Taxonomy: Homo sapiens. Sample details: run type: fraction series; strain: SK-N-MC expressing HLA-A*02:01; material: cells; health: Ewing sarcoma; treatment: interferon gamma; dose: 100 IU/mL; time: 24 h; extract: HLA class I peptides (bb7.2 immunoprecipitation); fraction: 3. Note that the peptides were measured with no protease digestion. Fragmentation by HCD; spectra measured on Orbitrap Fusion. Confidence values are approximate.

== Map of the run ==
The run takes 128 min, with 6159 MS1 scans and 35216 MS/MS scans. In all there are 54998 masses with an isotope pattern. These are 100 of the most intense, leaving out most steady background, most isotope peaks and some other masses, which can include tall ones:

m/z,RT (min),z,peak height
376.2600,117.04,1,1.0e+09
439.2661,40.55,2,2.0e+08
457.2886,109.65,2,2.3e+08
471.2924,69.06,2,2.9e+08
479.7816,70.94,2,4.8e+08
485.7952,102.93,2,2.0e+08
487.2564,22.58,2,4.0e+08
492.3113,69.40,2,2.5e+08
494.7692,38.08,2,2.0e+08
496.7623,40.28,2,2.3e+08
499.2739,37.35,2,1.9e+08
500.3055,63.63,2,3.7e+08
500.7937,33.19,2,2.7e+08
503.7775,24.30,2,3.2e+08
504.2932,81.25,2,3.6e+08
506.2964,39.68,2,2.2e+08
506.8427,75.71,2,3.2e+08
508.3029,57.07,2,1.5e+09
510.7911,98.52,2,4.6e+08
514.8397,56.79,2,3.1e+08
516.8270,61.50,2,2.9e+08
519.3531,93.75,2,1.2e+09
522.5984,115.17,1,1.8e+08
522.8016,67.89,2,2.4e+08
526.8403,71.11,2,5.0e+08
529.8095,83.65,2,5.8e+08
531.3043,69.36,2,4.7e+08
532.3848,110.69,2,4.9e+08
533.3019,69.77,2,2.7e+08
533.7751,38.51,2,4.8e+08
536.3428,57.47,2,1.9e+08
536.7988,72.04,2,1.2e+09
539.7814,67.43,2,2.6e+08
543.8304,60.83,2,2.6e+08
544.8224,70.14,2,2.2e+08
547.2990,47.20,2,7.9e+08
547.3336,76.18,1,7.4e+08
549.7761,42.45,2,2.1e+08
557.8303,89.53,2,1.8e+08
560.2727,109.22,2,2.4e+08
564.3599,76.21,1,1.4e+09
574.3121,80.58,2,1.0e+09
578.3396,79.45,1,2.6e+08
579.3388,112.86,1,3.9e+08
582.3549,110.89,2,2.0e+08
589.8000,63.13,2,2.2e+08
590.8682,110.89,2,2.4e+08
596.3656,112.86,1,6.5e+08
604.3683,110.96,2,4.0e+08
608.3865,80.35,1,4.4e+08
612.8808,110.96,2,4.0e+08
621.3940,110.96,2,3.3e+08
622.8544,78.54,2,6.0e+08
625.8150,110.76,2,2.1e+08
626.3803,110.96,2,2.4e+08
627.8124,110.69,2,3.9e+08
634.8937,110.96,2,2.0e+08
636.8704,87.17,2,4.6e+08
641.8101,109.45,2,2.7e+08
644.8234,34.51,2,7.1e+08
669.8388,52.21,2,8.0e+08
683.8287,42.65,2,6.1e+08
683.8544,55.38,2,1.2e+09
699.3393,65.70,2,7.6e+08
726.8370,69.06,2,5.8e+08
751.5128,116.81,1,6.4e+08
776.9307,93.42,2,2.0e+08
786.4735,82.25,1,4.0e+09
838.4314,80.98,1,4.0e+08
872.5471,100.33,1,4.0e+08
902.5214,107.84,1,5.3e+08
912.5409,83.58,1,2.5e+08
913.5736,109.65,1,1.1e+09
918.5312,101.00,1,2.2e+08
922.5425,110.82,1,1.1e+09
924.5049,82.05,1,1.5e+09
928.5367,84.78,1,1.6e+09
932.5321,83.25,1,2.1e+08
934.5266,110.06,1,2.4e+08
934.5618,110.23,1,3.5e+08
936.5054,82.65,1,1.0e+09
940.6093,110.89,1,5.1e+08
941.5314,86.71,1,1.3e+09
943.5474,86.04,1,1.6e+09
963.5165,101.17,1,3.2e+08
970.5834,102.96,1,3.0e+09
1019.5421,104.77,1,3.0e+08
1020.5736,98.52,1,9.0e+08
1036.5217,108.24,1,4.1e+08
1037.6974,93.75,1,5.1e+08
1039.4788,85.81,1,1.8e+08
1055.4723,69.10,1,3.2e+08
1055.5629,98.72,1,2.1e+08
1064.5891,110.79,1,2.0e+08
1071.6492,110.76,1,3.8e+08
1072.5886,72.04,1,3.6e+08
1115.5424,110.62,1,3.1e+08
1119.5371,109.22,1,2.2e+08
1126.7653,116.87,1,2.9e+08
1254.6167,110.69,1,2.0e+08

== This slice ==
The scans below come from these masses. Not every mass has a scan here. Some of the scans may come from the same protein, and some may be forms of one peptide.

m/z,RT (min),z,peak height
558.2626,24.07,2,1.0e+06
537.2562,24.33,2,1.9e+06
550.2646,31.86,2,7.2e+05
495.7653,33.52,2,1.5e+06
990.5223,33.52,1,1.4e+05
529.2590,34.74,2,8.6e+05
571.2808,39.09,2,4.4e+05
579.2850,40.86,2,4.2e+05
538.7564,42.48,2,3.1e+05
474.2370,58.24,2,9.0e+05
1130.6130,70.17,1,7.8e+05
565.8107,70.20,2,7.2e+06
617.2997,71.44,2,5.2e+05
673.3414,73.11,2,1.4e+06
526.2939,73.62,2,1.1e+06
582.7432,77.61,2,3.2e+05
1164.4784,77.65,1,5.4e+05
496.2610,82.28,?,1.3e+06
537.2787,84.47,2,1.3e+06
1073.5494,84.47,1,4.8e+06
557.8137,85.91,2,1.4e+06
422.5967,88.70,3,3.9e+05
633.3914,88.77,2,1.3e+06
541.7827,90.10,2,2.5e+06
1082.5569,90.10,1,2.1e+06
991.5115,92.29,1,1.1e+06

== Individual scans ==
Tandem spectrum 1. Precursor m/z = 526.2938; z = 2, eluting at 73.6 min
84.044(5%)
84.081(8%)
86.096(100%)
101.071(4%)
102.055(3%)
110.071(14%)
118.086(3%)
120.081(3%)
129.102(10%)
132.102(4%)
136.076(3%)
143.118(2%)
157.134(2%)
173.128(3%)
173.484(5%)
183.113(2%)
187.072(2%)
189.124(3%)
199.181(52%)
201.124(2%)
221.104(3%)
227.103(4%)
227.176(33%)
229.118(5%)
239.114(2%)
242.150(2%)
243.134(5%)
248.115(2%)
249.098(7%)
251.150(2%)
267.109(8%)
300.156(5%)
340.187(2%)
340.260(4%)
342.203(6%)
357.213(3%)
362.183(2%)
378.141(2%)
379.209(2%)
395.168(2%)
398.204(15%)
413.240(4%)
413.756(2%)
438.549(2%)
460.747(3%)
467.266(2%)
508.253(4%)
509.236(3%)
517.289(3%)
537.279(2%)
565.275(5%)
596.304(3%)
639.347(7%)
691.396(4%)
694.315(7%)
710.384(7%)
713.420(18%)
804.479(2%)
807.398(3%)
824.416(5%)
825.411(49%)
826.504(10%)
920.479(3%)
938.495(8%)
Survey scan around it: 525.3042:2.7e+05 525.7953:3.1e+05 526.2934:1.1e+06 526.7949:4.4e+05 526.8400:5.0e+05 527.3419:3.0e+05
Peptide matches: {"LLDALQHEL": "very high, 98%"}
From: HAUS augmin-like complex subunit 8 (HAUS8, Q9BT25)
What each peak is:
84.044  E-H2O immonium
86.096  L/I immonium
101.071  Q immonium
102.055  E immonium
110.071  H immonium
132.102  y1
187.072  internal DA
199.181  a2
201.124  internal LD-CO
227.176  b2
229.118  internal LD
239.114  internal HE-CO
242.150  internal LQ
243.134  y2-H2O
249.098  internal HE-H2O
267.109  internal HE
300.156  internal LDA
342.203  b3
379.209  internal LQH
395.168  internal QHE
398.204  y3
413.240  b4
460.747  b8++
508.253  y4-H2O
509.236  y4-NH3
517.289  precursor-H2O++
639.347  y5
710.384  y6
807.398  y7-H2O
825.411  y7
920.479  b8
938.495  y8

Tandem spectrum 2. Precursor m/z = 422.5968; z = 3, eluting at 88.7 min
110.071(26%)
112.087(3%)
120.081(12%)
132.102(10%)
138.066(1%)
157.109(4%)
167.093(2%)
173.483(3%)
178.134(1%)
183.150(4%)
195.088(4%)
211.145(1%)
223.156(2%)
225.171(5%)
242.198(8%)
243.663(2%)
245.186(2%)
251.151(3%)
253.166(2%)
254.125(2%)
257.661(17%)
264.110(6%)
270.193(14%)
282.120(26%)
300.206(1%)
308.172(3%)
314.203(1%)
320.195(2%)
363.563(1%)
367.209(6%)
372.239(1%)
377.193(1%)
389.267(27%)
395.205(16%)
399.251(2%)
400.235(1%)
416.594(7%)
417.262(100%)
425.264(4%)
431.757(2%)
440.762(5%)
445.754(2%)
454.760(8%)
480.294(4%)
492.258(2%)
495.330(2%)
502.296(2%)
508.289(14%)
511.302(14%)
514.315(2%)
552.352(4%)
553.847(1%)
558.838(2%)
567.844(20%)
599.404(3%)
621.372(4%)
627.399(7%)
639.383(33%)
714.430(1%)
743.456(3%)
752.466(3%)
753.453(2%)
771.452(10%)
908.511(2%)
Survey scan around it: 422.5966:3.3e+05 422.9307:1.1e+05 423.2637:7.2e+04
Peptide matches: {"RLFPLSGHLLL": "very high, 99%"}
From: Pre-mRNA-processing factor 17 (CDC40, O60508)
What each peak is:
110.071  H immonium
112.087  R-NH3 immonium
120.081  F immonium
132.102  y1
167.093  internal GH-CO
183.150  internal PL-CO
195.088  internal GH
211.145  internal PL
223.156  internal HL-CO
242.198  a2
245.186  y2
251.151  internal HL
253.166  b2-NH3
257.661  b4++
264.110  internal SGH-H2O
270.193  b2
282.120  internal SGH
308.172  internal GHL
314.203  b5++
320.195  y6++
389.267  a3
395.205  internal LSGH
399.251  b3-H2O
400.235  b3-NH3
416.594  precursor-H2O+++
417.262  b3
425.264  y8++
445.754  b8-H2O++
454.760  b8++
492.258  internal PLSGH
495.330  y4
502.296  b9-H2O++
511.302  b9++
514.315  b4
552.352  y5
558.838  b10-H2O++
567.844  b10++
599.404  a5
621.372  y6-H2O
627.399  b5
639.383  y6
714.430  b6
743.456  a7
752.466  y7
771.452  b7
908.511  b8

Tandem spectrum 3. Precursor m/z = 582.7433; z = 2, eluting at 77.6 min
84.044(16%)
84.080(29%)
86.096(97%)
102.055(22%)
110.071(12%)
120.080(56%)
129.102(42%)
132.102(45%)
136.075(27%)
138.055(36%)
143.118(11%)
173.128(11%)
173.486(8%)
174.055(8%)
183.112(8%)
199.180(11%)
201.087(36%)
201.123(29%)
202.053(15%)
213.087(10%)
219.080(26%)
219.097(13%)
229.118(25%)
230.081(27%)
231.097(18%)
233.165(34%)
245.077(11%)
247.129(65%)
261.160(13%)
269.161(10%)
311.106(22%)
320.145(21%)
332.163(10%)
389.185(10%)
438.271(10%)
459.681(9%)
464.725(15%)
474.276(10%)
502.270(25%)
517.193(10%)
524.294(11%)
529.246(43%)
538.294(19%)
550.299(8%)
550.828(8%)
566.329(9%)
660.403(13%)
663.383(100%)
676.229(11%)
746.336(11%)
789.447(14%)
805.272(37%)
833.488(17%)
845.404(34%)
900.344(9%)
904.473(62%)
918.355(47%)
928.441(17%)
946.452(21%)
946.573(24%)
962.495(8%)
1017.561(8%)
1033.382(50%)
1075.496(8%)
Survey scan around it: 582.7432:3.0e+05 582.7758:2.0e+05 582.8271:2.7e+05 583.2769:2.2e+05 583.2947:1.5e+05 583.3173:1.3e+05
Peptide matches: {"YM(ox)YSDEIDL": "very high, 99%"}
From: BTB/POZ domain-containing protein 6 (BTBD6, Q96KE9)
What each peak is:
84.044  E-H2O immonium
86.096  L/I immonium
102.055  E immonium
132.102  y1
136.075  Y immonium
229.118  y2-H2O
247.129  y2
311.106  b2
676.229  b5
805.272  b6
900.344  b7-H2O
918.355  b7
1033.382  b8
Likely also present: AM(ox)LGLPPLSHI/2 at m/z 582.83, with b2 219.080, y2 269.161, b3 332.163, b4 389.185, b5 502.270, y5 566.329, y6 663.383, y8 833.488, y9 946.573

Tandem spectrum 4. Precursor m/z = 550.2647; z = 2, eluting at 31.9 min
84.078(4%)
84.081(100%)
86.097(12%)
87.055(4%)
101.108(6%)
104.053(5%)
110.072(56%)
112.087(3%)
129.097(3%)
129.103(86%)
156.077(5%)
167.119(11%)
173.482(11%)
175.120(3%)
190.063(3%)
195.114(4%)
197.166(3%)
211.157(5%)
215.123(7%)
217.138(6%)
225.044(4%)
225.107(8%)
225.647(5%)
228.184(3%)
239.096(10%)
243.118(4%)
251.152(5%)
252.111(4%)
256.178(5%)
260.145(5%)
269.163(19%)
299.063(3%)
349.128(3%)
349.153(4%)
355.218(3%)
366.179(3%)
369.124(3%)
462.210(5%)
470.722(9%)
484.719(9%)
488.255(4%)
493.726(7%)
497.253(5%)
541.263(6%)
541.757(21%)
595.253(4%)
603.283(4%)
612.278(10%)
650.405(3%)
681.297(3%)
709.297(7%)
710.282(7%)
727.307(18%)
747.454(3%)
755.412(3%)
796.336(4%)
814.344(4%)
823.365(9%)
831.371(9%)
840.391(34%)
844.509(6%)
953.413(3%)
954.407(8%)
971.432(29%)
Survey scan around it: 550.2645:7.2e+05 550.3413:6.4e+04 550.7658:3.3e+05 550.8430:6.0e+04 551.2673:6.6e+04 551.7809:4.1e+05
Peptide matches: {"KMLDDNNHL": "very high, 99%"}
From: Protein SSXT (SS18, Q15532)
What each peak is:
84.081  K-NH3 immonium
86.097  L/I immonium
87.055  N immonium
101.108  a1
104.053  M immonium
110.072  H immonium
243.118  b2-NH3
251.152  y2-H2O
252.111  internal NH
260.145  b2
269.163  y2
355.218  b3-H2O
366.179  y3-NH3
484.719  b8++
488.255  b4
497.253  y4
541.263  precursor-H2O++
541.757  precursor-NH3++
595.253  y5-NH3
603.283  b5
612.278  y5
709.297  y6-H2O
710.282  y6-NH3
727.307  y6
814.344  b7-NH3
823.365  y7-NH3
831.371  b7
840.391  y7
953.413  y8-H2O
954.407  y8-NH3
971.432  y8

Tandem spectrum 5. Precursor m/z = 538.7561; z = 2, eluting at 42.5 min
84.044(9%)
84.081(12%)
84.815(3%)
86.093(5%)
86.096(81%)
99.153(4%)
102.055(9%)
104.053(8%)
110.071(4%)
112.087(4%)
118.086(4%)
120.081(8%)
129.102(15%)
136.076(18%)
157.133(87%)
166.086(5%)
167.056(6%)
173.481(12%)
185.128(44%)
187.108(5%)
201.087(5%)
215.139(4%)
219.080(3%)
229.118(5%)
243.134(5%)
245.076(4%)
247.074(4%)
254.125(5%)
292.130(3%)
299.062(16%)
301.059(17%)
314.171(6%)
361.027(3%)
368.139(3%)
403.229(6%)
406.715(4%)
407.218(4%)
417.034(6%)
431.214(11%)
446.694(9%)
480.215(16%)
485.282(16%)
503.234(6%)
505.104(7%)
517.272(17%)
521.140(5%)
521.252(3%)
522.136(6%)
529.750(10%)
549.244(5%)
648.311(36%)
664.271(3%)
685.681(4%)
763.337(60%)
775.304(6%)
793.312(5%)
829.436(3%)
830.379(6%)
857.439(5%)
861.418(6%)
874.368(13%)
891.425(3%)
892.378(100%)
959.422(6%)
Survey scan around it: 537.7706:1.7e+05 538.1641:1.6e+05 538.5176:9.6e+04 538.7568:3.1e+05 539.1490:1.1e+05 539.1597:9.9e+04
Peptide matches: {"ALEDMNREV": "very high, 99%"}
From: Zinc finger protein ZPR1 (ZPR1, O75312)
What each peak is:
84.044  E-H2O immonium
86.096  L/I immonium
102.055  E immonium
104.053  M immonium
112.087  R-NH3 immonium
118.086  y1
157.133  a2
185.128  b2
215.139  internal LE-CO
219.080  internal DM-CO
229.118  y2-H2O
243.134  internal LE
245.076  internal ED
247.074  internal DM
314.171  b3
403.229  y3
446.694  y7++
480.215  b8++
503.234  y8++
517.272  y4
529.750  precursor-H2O++
648.311  y5
763.337  y6
830.379  b7
874.368  y7-H2O
892.378  y7
959.422  b8

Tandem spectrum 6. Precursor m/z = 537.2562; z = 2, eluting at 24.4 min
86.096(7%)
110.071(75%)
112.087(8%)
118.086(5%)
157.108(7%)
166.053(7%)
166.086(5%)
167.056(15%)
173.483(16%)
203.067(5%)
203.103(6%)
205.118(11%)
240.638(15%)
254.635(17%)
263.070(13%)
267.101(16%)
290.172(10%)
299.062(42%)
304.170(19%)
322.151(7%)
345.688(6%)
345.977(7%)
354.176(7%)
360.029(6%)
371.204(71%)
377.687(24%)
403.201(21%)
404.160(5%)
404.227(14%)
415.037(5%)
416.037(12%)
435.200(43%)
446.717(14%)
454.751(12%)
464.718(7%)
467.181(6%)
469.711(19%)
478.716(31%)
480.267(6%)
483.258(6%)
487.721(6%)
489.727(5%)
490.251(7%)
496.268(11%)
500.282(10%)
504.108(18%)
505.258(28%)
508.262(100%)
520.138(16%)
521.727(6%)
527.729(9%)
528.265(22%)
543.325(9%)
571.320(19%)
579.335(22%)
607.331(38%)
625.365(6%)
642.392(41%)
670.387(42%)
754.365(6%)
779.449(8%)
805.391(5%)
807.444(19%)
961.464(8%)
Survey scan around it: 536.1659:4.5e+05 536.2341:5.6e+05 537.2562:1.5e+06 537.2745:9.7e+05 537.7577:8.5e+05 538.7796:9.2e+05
Peptide matches: {"RVDHVM(ox)DSV": "very high, 99%"}
From: Endonuclease 8-like 3 (NEIL3, Q8TAT5)
What each peak is:
110.071  H immonium
112.087  R-NH3 immonium
118.086  y1
203.067  internal DS
205.118  y2
254.635  b4++
263.070  internal M(ox)D
304.170  b5++
354.176  b3-NH3
371.204  b3
377.687  b6++
435.200  b7++
467.181  y4
469.711  b8-H2O++
478.716  b8++
480.267  a4
490.251  b4-H2O
505.258  precursor-CH4SO++
508.262  b4
579.335  a5
607.331  b5
754.365  b6
805.391  b7-CH4SO
Likely also present: RLTEAVHTM(ox)/2 at m/z 537.27, with y1 166.053, y2 267.101, y3 404.160, b4 500.282, b5 571.320, b6 670.387, b7 807.444

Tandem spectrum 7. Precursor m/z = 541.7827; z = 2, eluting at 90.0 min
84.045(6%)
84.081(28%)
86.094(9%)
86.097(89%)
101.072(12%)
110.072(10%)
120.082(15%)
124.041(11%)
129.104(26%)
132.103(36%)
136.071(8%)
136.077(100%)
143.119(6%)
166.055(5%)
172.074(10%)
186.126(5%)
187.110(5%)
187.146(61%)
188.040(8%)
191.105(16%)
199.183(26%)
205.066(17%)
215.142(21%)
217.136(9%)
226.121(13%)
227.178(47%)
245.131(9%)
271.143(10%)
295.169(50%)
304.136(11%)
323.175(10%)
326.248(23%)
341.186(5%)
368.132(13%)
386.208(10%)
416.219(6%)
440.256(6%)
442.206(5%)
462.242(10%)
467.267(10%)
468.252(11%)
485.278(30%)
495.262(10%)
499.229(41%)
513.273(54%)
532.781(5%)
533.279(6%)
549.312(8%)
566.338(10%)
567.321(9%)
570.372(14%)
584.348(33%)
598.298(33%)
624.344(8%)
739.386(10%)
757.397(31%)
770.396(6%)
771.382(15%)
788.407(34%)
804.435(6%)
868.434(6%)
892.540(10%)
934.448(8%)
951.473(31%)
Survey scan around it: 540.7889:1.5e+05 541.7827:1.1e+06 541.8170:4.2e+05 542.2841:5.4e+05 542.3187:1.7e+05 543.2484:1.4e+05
Peptide matches: {"TLGNVVGM(ox)YL": "very high, 99%"}
From: Short transmembrane mitochondrial protein 1 (STMP1, E0CX11)
What each peak is:
86.097  L/I immonium
132.103  y1
136.077  Y immonium
172.074  internal GN
187.146  a2
205.066  internal GM(ox)
215.142  b2
271.143  internal GNV
295.169  y2
304.136  internal VGM(ox)
368.132  internal GM(ox)Y
386.208  b4
442.206  y3
467.267  b5-H2O
468.252  b5-NH3
485.278  b5
499.229  y4
532.781  precursor-H2O++
533.279  precursor-NH3++
566.338  b6-H2O
567.321  b6-NH3
584.348  b6
598.298  y5
624.344  b7-NH3
770.396  b8-H2O
771.382  b8-NH3
788.407  b8
804.435  y8-CH4SO
868.434  y8
934.448  b9-NH3
951.473  b9
Likely also present: ILVPFPPQTA/2 at m/z 541.82, with y2 191.105, b2 227.178, b3 326.248, y4 416.219, y5 513.273, b5 570.372, y7 757.397, b8 892.540

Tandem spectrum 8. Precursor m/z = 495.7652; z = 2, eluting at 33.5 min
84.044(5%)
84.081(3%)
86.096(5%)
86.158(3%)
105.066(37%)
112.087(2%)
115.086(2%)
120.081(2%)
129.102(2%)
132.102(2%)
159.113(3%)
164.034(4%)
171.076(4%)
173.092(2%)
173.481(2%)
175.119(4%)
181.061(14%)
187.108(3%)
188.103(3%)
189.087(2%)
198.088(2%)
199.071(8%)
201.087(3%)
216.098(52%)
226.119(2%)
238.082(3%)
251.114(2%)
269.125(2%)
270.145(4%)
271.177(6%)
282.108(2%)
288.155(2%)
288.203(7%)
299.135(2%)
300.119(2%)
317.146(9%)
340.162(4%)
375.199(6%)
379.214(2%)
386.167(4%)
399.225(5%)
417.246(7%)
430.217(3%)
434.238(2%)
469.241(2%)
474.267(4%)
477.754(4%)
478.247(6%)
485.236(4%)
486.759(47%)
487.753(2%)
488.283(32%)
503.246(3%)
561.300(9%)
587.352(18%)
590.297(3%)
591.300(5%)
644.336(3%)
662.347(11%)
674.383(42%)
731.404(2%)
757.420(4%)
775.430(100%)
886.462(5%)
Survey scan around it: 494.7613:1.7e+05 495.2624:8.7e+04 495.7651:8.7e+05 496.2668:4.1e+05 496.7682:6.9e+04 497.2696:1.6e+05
Peptide matches: {"SQTSVAERL": "very high, 99%"}
From: Polycomb group protein ASXL1 (ASXL1, Q8IXJ9)
What each peak is:
84.044  E-H2O immonium
86.096  L/I immonium
112.087  R-NH3 immonium
132.102  y1
159.113  internal SV-CO
171.076  internal TS-H2O
173.092  internal AE-CO
187.108  internal SV
188.103  a2
189.087  internal TS
198.088  b2-H2O
199.071  b2-NH3
201.087  internal AE
216.098  b2
270.145  internal TSV-H2O
271.177  y2-NH3
288.155  internal TSV
288.203  y2
299.135  b3-H2O
300.119  b3-NH3
317.146  b3
379.214  y7-H2O++
386.167  b4-H2O
417.246  y3
430.217  b8++
485.236  b5-H2O
486.759  precursor-H2O++
488.283  y4
503.246  b5
587.352  y5
674.383  y6
757.420  y7-H2O
775.430  y7
886.462  y8-NH3

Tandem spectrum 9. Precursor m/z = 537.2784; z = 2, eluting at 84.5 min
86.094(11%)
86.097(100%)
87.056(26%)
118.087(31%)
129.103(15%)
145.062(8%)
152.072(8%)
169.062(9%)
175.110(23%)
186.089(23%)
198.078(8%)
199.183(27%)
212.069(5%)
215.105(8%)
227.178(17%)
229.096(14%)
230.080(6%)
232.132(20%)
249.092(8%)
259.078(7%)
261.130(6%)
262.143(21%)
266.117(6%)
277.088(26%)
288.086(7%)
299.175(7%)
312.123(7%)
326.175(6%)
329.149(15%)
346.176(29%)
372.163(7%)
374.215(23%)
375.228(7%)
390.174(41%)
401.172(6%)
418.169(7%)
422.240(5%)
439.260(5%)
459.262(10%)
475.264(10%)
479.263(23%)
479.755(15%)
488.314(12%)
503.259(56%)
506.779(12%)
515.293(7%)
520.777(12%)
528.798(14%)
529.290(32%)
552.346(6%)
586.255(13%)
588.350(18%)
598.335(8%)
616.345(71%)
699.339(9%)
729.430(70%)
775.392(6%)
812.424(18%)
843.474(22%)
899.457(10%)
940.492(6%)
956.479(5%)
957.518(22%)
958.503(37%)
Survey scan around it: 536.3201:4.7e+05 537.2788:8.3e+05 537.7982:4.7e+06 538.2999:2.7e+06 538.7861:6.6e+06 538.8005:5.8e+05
Peptide matches: {"GQIDGDLLSGV": "very high, 99%"}
From: Frizzled-2 (FZD2, Q14332)
What each peak is:
86.097  L/I immonium
118.087  y1
169.062  b2-NH3
175.110  y2
186.089  b2
262.143  y3
288.086  internal DGD
299.175  b3
375.228  y4
401.172  internal IDGD
488.314  y5
586.255  b6
699.339  b7
775.392  y8
812.424  b8
899.457  b9
956.479  b10
Likely also present: LIM(ox)ELINNV/2 at m/z 537.80, with b2 227.178, y2 232.132, y3 346.176, b3 374.215, y4 459.262, b4 503.259, b5 616.345, b6 729.430, b7 843.474, b8 957.518

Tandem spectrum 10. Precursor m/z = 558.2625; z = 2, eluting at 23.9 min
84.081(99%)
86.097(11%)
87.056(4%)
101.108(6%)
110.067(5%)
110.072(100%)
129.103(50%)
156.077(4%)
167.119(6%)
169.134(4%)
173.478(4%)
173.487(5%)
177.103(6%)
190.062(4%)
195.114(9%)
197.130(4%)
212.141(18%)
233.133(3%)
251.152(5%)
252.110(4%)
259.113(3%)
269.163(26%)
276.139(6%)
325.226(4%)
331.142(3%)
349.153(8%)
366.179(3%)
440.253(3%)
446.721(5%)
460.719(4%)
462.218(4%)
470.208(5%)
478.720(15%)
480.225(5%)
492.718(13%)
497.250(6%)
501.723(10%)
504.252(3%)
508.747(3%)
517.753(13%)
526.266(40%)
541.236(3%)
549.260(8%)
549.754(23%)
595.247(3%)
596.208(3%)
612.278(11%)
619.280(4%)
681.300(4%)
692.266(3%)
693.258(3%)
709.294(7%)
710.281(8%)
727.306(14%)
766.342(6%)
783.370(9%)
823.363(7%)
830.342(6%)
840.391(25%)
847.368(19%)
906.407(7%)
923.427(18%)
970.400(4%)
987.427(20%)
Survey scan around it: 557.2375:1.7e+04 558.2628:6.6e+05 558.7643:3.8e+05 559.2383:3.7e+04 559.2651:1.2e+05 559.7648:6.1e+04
Relative to scan 4, the neutral mass is about 16.00 Da heavier. Recurring here: that scan's y2, y4, y5, y6 and y7. Moved by the same mass, divided by the ion's charge: scan 4's b2 to 276.139, b4 to 504.252, b5 to 619.280, b7 to 847.368, b8++ to 492.718.
Peptide matches: {"KM(ox)LDDNNHL": "very high, 99%"}
From: Protein SSXT (SS18, Q15532)
What each peak is:
84.081  K-NH3 immonium
86.097  L/I immonium
87.056  N immonium
101.108  a1
110.072  H immonium
212.141  b2-CH4SO
251.152  y2-H2O
252.110  internal NH
259.113  b2-NH3
269.163  y2
276.139  b2
325.226  b3-CH4SO
366.179  y3-NH3
440.253  b4-CH4SO
480.225  y4-NH3
492.718  b8++
497.250  y4
504.252  b4
526.266  precursor-CH4SO++
549.260  precursor-H2O++
549.754  precursor-NH3++
595.247  y5-NH3
612.278  y5
619.280  b5
709.294  y6-H2O
710.281  y6-NH3
727.306  y6
783.370  b7-CH4SO
823.363  y7-NH3
830.342  b7-NH3
840.391  y7
847.368  b7
923.427  y8-CH4SO
970.400  y8-NH3
987.427  y8

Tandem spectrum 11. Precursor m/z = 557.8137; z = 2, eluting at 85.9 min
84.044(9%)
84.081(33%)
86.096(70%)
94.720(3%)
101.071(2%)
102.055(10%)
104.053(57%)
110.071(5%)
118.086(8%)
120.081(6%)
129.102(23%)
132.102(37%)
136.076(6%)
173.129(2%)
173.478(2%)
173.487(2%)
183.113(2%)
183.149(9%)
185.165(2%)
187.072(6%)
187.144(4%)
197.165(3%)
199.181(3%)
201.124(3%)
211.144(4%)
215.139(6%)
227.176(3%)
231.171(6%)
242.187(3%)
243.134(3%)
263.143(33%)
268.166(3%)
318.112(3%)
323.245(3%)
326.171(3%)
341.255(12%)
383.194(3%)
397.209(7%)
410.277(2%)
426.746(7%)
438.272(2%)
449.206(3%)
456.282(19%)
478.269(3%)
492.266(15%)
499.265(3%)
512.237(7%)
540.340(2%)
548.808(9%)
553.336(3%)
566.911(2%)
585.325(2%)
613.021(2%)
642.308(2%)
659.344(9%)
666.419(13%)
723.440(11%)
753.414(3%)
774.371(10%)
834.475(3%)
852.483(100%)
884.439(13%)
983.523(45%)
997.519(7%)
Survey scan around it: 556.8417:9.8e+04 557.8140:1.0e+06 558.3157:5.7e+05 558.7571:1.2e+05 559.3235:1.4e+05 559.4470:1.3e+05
Peptide matches: {"KLVDPLGEML": "very high, 99%"}
From: Phosphoacetylglucosamine mutase (PGM3, O95394)
What each peak is:
84.044  E-H2O immonium
84.081  K-NH3 immonium
86.096  L/I immonium
102.055  E immonium
104.053  M immonium
132.102  y1
183.149  internal PL-CO
187.072  internal GE
211.144  internal PL
242.187  b2
263.143  y2
268.166  b5-H2O++
318.112  internal GEM
323.245  b3-H2O
326.171  internal DPL
341.255  b3
383.194  internal DPLG
397.209  internal PLGE
426.746  b8++
438.272  b4-H2O
449.206  y4
456.282  b4
492.266  b9++
548.808  precursor-H2O++
553.336  b5
659.344  y6
666.419  b6
723.440  b7
774.371  y7
834.475  b8-H2O
852.483  b8
983.523  b9

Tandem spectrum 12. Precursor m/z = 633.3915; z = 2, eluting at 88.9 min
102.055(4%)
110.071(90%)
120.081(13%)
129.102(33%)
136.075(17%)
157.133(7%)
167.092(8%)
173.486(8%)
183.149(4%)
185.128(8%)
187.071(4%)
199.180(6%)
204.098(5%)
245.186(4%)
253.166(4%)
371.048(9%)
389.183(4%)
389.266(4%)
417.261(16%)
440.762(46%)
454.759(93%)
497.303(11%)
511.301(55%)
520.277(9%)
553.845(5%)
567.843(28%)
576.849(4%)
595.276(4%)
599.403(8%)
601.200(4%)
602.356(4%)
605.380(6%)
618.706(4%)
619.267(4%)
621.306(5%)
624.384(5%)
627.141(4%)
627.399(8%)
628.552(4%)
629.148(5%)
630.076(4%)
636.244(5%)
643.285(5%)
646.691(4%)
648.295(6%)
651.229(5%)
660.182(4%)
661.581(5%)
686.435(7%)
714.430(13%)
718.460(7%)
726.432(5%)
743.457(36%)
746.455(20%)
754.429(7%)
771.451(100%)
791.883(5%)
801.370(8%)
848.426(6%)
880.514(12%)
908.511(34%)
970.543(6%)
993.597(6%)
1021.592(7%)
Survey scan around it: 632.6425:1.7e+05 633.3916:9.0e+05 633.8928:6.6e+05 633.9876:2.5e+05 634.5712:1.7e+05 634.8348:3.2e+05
Same neutral mass as scan 2, in a different charge state and at about the same time. The peaks in common include scan 2's b5, b6, b7, b8, b8++, b9++, b10++ and y2.
Peptide matches: {"RLFPLSGHLLL": "very high, 99%"}
From: Pre-mRNA-processing factor 17 (CDC40, O60508)
What each peak is:
110.071  H immonium
120.081  F immonium
245.186  y2
253.166  b2-NH3
389.266  a3
417.261  b3
454.759  b8++
511.301  b9++
567.843  b10++
599.403  a5
624.384  precursor-H2O++
627.399  b5
686.435  a6
714.430  b6
743.457  a7
754.429  b7-NH3
771.451  b7
880.514  a8
908.511  b8
993.597  a9
1021.592  b9

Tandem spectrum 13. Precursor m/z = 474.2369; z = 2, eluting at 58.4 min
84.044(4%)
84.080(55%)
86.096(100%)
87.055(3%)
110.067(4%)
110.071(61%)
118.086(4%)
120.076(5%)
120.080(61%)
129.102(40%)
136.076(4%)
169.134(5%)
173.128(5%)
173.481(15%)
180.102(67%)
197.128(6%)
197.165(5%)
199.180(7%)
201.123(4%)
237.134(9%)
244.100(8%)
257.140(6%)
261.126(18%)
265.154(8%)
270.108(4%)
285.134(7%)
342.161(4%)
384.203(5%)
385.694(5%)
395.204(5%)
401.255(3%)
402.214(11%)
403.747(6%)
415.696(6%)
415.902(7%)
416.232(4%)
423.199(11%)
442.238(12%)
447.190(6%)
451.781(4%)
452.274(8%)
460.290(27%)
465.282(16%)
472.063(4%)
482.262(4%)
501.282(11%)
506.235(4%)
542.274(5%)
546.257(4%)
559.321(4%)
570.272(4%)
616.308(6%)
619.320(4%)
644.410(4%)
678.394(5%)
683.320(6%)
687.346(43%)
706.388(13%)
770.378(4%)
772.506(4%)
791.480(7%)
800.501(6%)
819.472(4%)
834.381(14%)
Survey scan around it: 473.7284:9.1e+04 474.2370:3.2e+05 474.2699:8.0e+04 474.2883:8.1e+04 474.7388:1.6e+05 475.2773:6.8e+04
Peptide matches: {"LM(ox)ADVHFV": "very high, 99%"}
From: BTB/POZ domain-containing protein 6 (BTBD6, Q96KE9) (or a close relative)
What each peak is:
86.096  L/I immonium
110.071  H immonium
118.086  y1
120.080  F immonium
197.128  b2-CH4SO
237.134  internal VH
257.140  internal HF-CO
261.126  b2
265.154  y2
285.134  internal HF
342.161  b6++
384.203  y3-H2O
402.214  y3
415.696  b7++
423.199  internal ADVH
442.238  precursor-CH4SO++
447.190  b4
482.262  b5-CH4SO
501.282  y4
546.257  b5
616.308  y5
619.320  b6-CH4SO
683.320  b6
687.346  y6
770.378  y7-CH4SO
834.381  y7

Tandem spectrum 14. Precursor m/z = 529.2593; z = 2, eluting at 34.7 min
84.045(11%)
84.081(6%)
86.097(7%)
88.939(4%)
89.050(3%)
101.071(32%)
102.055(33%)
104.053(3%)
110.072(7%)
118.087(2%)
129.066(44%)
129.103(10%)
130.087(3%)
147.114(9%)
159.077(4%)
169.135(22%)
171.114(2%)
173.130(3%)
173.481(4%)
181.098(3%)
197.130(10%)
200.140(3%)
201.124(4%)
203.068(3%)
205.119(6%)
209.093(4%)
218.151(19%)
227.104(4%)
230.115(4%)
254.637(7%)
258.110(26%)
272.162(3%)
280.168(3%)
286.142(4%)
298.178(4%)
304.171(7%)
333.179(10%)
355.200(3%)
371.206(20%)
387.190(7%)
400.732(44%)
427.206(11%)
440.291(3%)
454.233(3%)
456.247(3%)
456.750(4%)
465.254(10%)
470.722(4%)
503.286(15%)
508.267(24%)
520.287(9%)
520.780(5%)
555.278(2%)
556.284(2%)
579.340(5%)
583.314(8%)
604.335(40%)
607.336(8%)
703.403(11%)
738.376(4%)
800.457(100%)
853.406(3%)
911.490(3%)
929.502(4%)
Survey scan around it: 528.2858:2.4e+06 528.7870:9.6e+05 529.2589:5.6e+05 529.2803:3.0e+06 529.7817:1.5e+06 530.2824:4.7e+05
Against scan 6, this peptide measures about 15.99 Da lighter. Recurring here: that scan's b3, b4, b4++, b5, b5++, y1 and y2. Shifted by that mass, divided by the ion's charge: that scan's b6 to 738.376, b7++ to 427.206, b8++ to 470.722.
Peptide matches: {"RVDHVMDSV": "very high, 99%"}
From: Endonuclease 8-like 3 (NEIL3, Q8TAT5)
What each peak is:
104.053  M immonium
110.072  H immonium
118.087  y1
205.119  y2
254.637  b4++
304.171  b5++
371.206  b3
427.206  b7++
470.722  b8++
508.267  b4
579.340  a5
607.336  b5
738.376  b6
853.406  b7

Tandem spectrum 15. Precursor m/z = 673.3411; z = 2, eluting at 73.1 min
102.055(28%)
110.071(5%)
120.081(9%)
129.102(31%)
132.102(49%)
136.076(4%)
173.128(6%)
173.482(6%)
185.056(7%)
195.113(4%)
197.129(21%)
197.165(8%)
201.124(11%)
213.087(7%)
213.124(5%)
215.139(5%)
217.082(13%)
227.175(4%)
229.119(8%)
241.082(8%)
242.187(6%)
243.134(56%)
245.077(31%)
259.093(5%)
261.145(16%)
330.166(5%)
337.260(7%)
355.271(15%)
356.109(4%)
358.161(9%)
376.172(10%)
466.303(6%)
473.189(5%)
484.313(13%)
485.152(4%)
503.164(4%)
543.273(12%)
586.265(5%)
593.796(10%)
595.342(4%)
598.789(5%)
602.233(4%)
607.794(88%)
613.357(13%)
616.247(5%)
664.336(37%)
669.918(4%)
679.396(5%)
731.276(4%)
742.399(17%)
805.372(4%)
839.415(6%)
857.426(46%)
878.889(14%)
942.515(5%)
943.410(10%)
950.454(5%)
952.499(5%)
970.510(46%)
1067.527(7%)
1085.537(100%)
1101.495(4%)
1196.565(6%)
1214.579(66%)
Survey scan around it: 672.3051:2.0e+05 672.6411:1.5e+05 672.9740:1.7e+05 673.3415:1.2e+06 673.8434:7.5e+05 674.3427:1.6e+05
Peptide matches: {"KLLEEEDLDEL": "very high, 99%"}
From: SAM and SH3 domain-containing protein 1 (SASH1, O94885)
What each peak is:
102.055  E immonium
132.102  y1
201.124  internal DL-CO
217.082  internal ED-CO
227.175  internal LL
229.119  internal DL
241.082  internal EE-H2O
242.187  b2
243.134  y2-H2O
245.077  internal ED
259.093  internal EE
261.145  y2
337.260  b3-H2O
355.271  b3
358.161  y3-H2O
376.172  y3
466.303  b4-H2O
473.189  internal EDLD
484.313  b4
503.164  internal EEED
543.273  b9++
595.342  b5-H2O
598.789  b10-H2O++
607.794  b10++
613.357  b5
664.336  precursor-H2O++
742.399  b6
839.415  b7-H2O
857.426  b7
942.515  a8
952.499  b8-H2O
970.510  b8
1067.527  b9-H2O
1085.537  b9
1196.565  b10-H2O
1214.579  b10

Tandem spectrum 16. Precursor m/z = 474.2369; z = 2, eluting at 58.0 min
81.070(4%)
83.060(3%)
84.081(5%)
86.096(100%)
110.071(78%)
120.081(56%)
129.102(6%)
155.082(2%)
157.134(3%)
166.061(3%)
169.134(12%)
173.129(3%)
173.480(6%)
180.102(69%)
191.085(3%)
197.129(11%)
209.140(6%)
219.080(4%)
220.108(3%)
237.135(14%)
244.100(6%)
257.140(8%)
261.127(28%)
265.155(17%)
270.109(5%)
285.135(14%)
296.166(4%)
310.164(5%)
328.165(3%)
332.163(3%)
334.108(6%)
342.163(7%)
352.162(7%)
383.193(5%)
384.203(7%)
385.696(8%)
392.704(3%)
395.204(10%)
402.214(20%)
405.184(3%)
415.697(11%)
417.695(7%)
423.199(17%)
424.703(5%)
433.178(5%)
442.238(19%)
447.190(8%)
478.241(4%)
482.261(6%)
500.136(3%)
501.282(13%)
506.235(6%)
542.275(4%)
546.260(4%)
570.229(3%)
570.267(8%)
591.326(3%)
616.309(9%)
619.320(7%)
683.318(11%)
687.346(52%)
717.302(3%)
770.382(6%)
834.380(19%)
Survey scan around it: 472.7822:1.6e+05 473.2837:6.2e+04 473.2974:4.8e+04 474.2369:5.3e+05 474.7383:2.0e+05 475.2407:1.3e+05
Same precursor as scan 13 and at about the same time. Shared peaks include that scan's b6++, b7++, y2, y3, y4, y5, y6 and y7.
Peptide matches: {"LM(ox)ADVHFV": "very high, 99%"}
From: BTB/POZ domain-containing protein 6 (BTBD6, Q96KE9) (or a close relative)
What each peak is:
86.096  L/I immonium
110.071  H immonium
120.081  F immonium
191.085  internal M(ox)A-CO
197.129  b2-CH4SO
209.140  internal VH-CO
219.080  internal M(ox)A
237.135  internal VH
257.140  internal HF-CO
261.127  b2
265.155  y2
285.135  internal HF
332.163  b3
334.108  internal M(ox)AD
342.163  b6++
352.162  internal DVH
383.193  b4-CH4SO
384.203  y3-H2O
385.696  y7-CH4SO++
402.214  y3
415.697  b7++
417.695  y7++
423.199  internal ADVH
433.178  internal M(ox)ADV
442.238  precursor-CH4SO++
447.190  b4
482.261  b5-CH4SO
501.282  y4
546.260  b5
616.309  y5
619.320  b6-CH4SO
683.318  b6
687.346  y6
770.382  y7-CH4SO
834.380  y7

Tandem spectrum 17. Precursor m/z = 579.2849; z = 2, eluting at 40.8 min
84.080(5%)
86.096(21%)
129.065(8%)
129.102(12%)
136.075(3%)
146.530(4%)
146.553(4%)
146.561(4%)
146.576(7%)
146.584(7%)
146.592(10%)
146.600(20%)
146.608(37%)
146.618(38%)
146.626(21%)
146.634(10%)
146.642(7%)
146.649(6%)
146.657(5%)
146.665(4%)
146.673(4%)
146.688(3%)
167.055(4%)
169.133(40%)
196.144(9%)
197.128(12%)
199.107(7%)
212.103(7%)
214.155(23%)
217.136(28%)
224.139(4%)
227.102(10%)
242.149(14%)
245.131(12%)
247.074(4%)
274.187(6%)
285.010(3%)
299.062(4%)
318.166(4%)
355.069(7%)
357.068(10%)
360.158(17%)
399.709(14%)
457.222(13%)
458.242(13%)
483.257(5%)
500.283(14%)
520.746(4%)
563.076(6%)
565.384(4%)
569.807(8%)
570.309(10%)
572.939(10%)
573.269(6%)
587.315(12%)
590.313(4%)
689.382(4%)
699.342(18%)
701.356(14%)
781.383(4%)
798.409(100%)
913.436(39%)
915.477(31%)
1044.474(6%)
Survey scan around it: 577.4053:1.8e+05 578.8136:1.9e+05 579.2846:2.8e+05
Peptide matches: {"LMDPNSPERV": "very high, 99%"}
From: Golgi to ER traffic protein 4 homolog (GET4, Q7L5D6)
What each peak is:
86.096  L/I immonium
217.136  a2
245.131  b2
274.187  y2
360.158  b3
399.709  y7++
457.222  y8++
483.257  y4-NH3
500.283  y4
520.746  b9++
587.315  y5
701.356  y6
781.383  y7-NH3
798.409  y7
913.436  y8
1044.474  y9

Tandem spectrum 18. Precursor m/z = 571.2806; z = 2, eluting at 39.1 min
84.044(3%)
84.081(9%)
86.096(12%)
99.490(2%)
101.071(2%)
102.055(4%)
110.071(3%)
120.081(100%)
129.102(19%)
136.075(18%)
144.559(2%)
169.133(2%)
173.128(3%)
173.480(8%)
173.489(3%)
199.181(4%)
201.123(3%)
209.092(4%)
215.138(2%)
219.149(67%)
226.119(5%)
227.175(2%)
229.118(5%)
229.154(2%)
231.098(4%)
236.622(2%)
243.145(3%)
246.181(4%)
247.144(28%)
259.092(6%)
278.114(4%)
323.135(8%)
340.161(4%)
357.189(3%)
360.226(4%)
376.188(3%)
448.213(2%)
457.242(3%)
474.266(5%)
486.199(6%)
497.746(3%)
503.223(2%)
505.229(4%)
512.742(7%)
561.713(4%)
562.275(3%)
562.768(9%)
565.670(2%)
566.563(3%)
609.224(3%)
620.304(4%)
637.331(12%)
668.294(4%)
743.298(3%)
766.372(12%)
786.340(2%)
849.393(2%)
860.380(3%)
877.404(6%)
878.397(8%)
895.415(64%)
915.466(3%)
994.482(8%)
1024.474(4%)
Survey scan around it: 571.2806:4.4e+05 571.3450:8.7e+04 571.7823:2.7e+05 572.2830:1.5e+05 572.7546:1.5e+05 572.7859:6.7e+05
Peptide matches: {"FVEEYNNKV": "very high, 99%"}
From: DDB1- and CUL4-associated factor 7 (DCAF7, P61962)
What each peak is:
84.044  E-H2O immonium
84.081  K-NH3 immonium
102.055  E immonium
120.081  F immonium
136.075  Y immonium
201.123  internal VE-CO
219.149  a2
229.118  internal VE
229.154  y2-NH3
231.098  internal EE-CO
243.145  internal NK
246.181  y2
247.144  b2
259.092  internal EE
278.114  internal YN
357.189  internal NNK
360.226  y3
376.188  b3
448.213  y7++
457.242  y4-NH3
474.266  y4
497.746  y8++
505.229  b4
512.742  b8++
562.275  precursor-H2O++
562.768  precursor-NH3++
620.304  y5-NH3
637.331  y5
668.294  b5
766.372  y6
877.404  y7-H2O
878.397  y7-NH3
895.415  y7
994.482  y8
1024.474  b8

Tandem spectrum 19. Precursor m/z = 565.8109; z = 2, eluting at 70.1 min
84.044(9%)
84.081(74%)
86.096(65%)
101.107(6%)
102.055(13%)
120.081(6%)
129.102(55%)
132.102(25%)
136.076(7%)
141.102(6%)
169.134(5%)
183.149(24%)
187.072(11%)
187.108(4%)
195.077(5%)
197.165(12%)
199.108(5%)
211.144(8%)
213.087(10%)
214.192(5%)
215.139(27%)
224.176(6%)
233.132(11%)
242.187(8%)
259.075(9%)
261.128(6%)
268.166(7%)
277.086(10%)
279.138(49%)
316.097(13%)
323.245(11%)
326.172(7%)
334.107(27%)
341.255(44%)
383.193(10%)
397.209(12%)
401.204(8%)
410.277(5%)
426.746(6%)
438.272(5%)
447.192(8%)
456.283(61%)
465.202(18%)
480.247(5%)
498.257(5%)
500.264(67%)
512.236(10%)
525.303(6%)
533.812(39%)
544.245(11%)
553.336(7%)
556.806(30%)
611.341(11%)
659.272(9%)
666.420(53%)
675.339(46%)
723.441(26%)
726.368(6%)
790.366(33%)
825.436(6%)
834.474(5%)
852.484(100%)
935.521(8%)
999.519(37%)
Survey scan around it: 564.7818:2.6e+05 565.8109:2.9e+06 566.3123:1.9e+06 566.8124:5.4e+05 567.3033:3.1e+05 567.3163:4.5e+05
Relative to scan 11, the neutral mass is about 15.99 Da heavier. The peaks in common include that scan's b3, b4, b5, b6, b7, b8, b8++ and y1. Shifted by that mass, divided by the ion's charge: scan 11's b9 to 999.519, b9++ to 500.264, y2 to 279.138, y4 to 465.202, y6 to 675.339.
Peptide matches: {"KLVDPLGEM(ox)L": "very high, 99%"}
From: Phosphoacetylglucosamine mutase (PGM3, O95394)
What each peak is:
84.044  E-H2O immonium
84.081  K-NH3 immonium
86.096  L/I immonium
101.107  a1
102.055  E immonium
132.102  y1
183.149  internal PL-CO
187.072  internal GE
211.144  internal PL
213.087  internal DP
214.192  a2
215.139  y2-CH4SO
224.176  b2-H2O
242.187  b2
259.075  internal EM(ox)-H2O
261.128  y2-H2O
268.166  b5-H2O++
277.086  internal EM(ox)
279.138  y2
316.097  internal GEM(ox)-H2O
323.245  b3-H2O
326.172  internal DPL
334.107  internal GEM(ox)
341.255  b3
383.193  internal DPLG
397.209  internal PLGE
401.204  y4-CH4SO
426.746  b8++
438.272  b4-H2O
447.192  y4-H2O
456.283  b4
465.202  y4
500.264  b9++
533.812  precursor-CH4SO++
544.245  internal PLGEM(ox)
553.336  b5
556.806  precursor-H2O++
611.341  y6-CH4SO
666.420  b6
675.339  y6
723.441  b7
726.368  y7-CH4SO
790.366  y7
825.436  y8-CH4SO
834.474  b8-H2O
852.484  b8
935.521  b9-CH4SO
999.519  b9

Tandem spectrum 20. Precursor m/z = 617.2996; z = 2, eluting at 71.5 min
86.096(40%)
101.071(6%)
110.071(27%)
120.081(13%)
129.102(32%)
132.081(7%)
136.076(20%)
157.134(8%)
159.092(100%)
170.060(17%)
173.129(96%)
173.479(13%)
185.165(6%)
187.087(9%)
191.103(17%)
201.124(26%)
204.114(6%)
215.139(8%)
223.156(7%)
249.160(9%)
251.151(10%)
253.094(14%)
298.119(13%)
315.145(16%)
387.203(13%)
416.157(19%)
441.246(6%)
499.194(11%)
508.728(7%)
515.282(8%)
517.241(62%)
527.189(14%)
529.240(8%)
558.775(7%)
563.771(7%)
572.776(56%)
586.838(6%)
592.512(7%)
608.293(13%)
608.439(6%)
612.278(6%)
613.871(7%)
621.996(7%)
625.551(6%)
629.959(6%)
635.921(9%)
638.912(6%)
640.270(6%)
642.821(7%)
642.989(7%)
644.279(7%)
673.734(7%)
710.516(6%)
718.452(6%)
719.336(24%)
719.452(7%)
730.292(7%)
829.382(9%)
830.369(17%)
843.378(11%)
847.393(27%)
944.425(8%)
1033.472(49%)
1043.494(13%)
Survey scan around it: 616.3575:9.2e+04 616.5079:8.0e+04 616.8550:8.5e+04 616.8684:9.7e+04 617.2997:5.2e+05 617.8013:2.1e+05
Peptide matches: {"SLWQYDHLTA": "very high, 99%"}
From: Maternal embryonic leucine zipper kinase (MELK, Q14680)
What each peak is:
86.096  L/I immonium
101.071  Q immonium
110.071  H immonium
136.076  Y immonium
159.092  W immonium
173.129  a2
191.103  y2
201.124  b2
215.139  internal LT
223.156  internal HL-CO
251.151  internal HL
253.094  internal DH
315.145  internal WQ
387.203  b3
416.157  internal YDH
441.246  y4
508.728  y8-NH3++
517.241  y8++
529.240  internal YDHL
563.771  b9-H2O++
572.776  b9++
608.293  precursor-H2O++
719.336  y6
829.382  y7-H2O
830.369  y7-NH3
847.393  y7
1033.472  y8
1043.494  b8

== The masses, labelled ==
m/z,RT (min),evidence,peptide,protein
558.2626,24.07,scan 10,KM(ox)LDDNNHL,SS18
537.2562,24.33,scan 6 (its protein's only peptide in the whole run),RVDHVM(ox)DSV,NEIL3 (rests on one peptide)
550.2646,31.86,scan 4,KMLDDNNHL,SS18
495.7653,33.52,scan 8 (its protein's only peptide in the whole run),SQTSVAERL,ASXL1 (rests on one peptide)
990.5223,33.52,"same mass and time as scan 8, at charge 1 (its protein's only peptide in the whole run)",SQTSVAERL,ASXL1 (rests on one peptide)
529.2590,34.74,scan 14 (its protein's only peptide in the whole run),RVDHVMDSV,NEIL3 (rests on one peptide)
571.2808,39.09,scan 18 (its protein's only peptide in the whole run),FVEEYNNKV,DCAF7 (rests on one peptide)
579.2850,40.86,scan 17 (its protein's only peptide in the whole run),LMDPNSPERV,GET4 (rests on one peptide)
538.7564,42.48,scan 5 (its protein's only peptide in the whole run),ALEDMNREV,ZPR1 (rests on one peptide)
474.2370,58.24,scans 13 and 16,LM(ox)ADVHFV,BTBD6 (or a close relative)
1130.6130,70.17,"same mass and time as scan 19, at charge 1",KLVDPLGEM(ox)L,PGM3
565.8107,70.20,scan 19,KLVDPLGEM(ox)L,PGM3
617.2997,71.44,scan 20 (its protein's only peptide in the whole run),SLWQYDHLTA,MELK (rests on one peptide)
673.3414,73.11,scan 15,KLLEEEDLDEL,SASH1
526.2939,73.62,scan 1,LLDALQHEL,HAUS8
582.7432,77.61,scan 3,YM(ox)YSDEIDL,BTBD6
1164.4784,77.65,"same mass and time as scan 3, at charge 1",YM(ox)YSDEIDL,BTBD6
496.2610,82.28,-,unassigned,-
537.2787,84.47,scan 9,GQIDGDLLSGV,FZD2
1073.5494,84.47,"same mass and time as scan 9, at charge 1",GQIDGDLLSGV,FZD2
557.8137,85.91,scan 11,KLVDPLGEML,PGM3
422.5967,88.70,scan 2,RLFPLSGHLLL,CDC40
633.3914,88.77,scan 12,RLFPLSGHLLL,CDC40
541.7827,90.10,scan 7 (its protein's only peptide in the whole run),TLGNVVGM(ox)YL,STMP1 (rests on one peptide)
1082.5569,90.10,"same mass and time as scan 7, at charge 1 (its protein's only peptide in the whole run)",TLGNVVGM(ox)YL,STMP1 (rests on one peptide)
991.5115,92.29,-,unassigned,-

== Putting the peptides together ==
- Scans 3, 13 and 16: 2 peptides of BTB/POZ domain-containing protein 6 (BTBD6, Q96KE9). These scans cover residues 134-141 and 196-204 of its 538 residues. 1 of the peptides could also come from a close relative.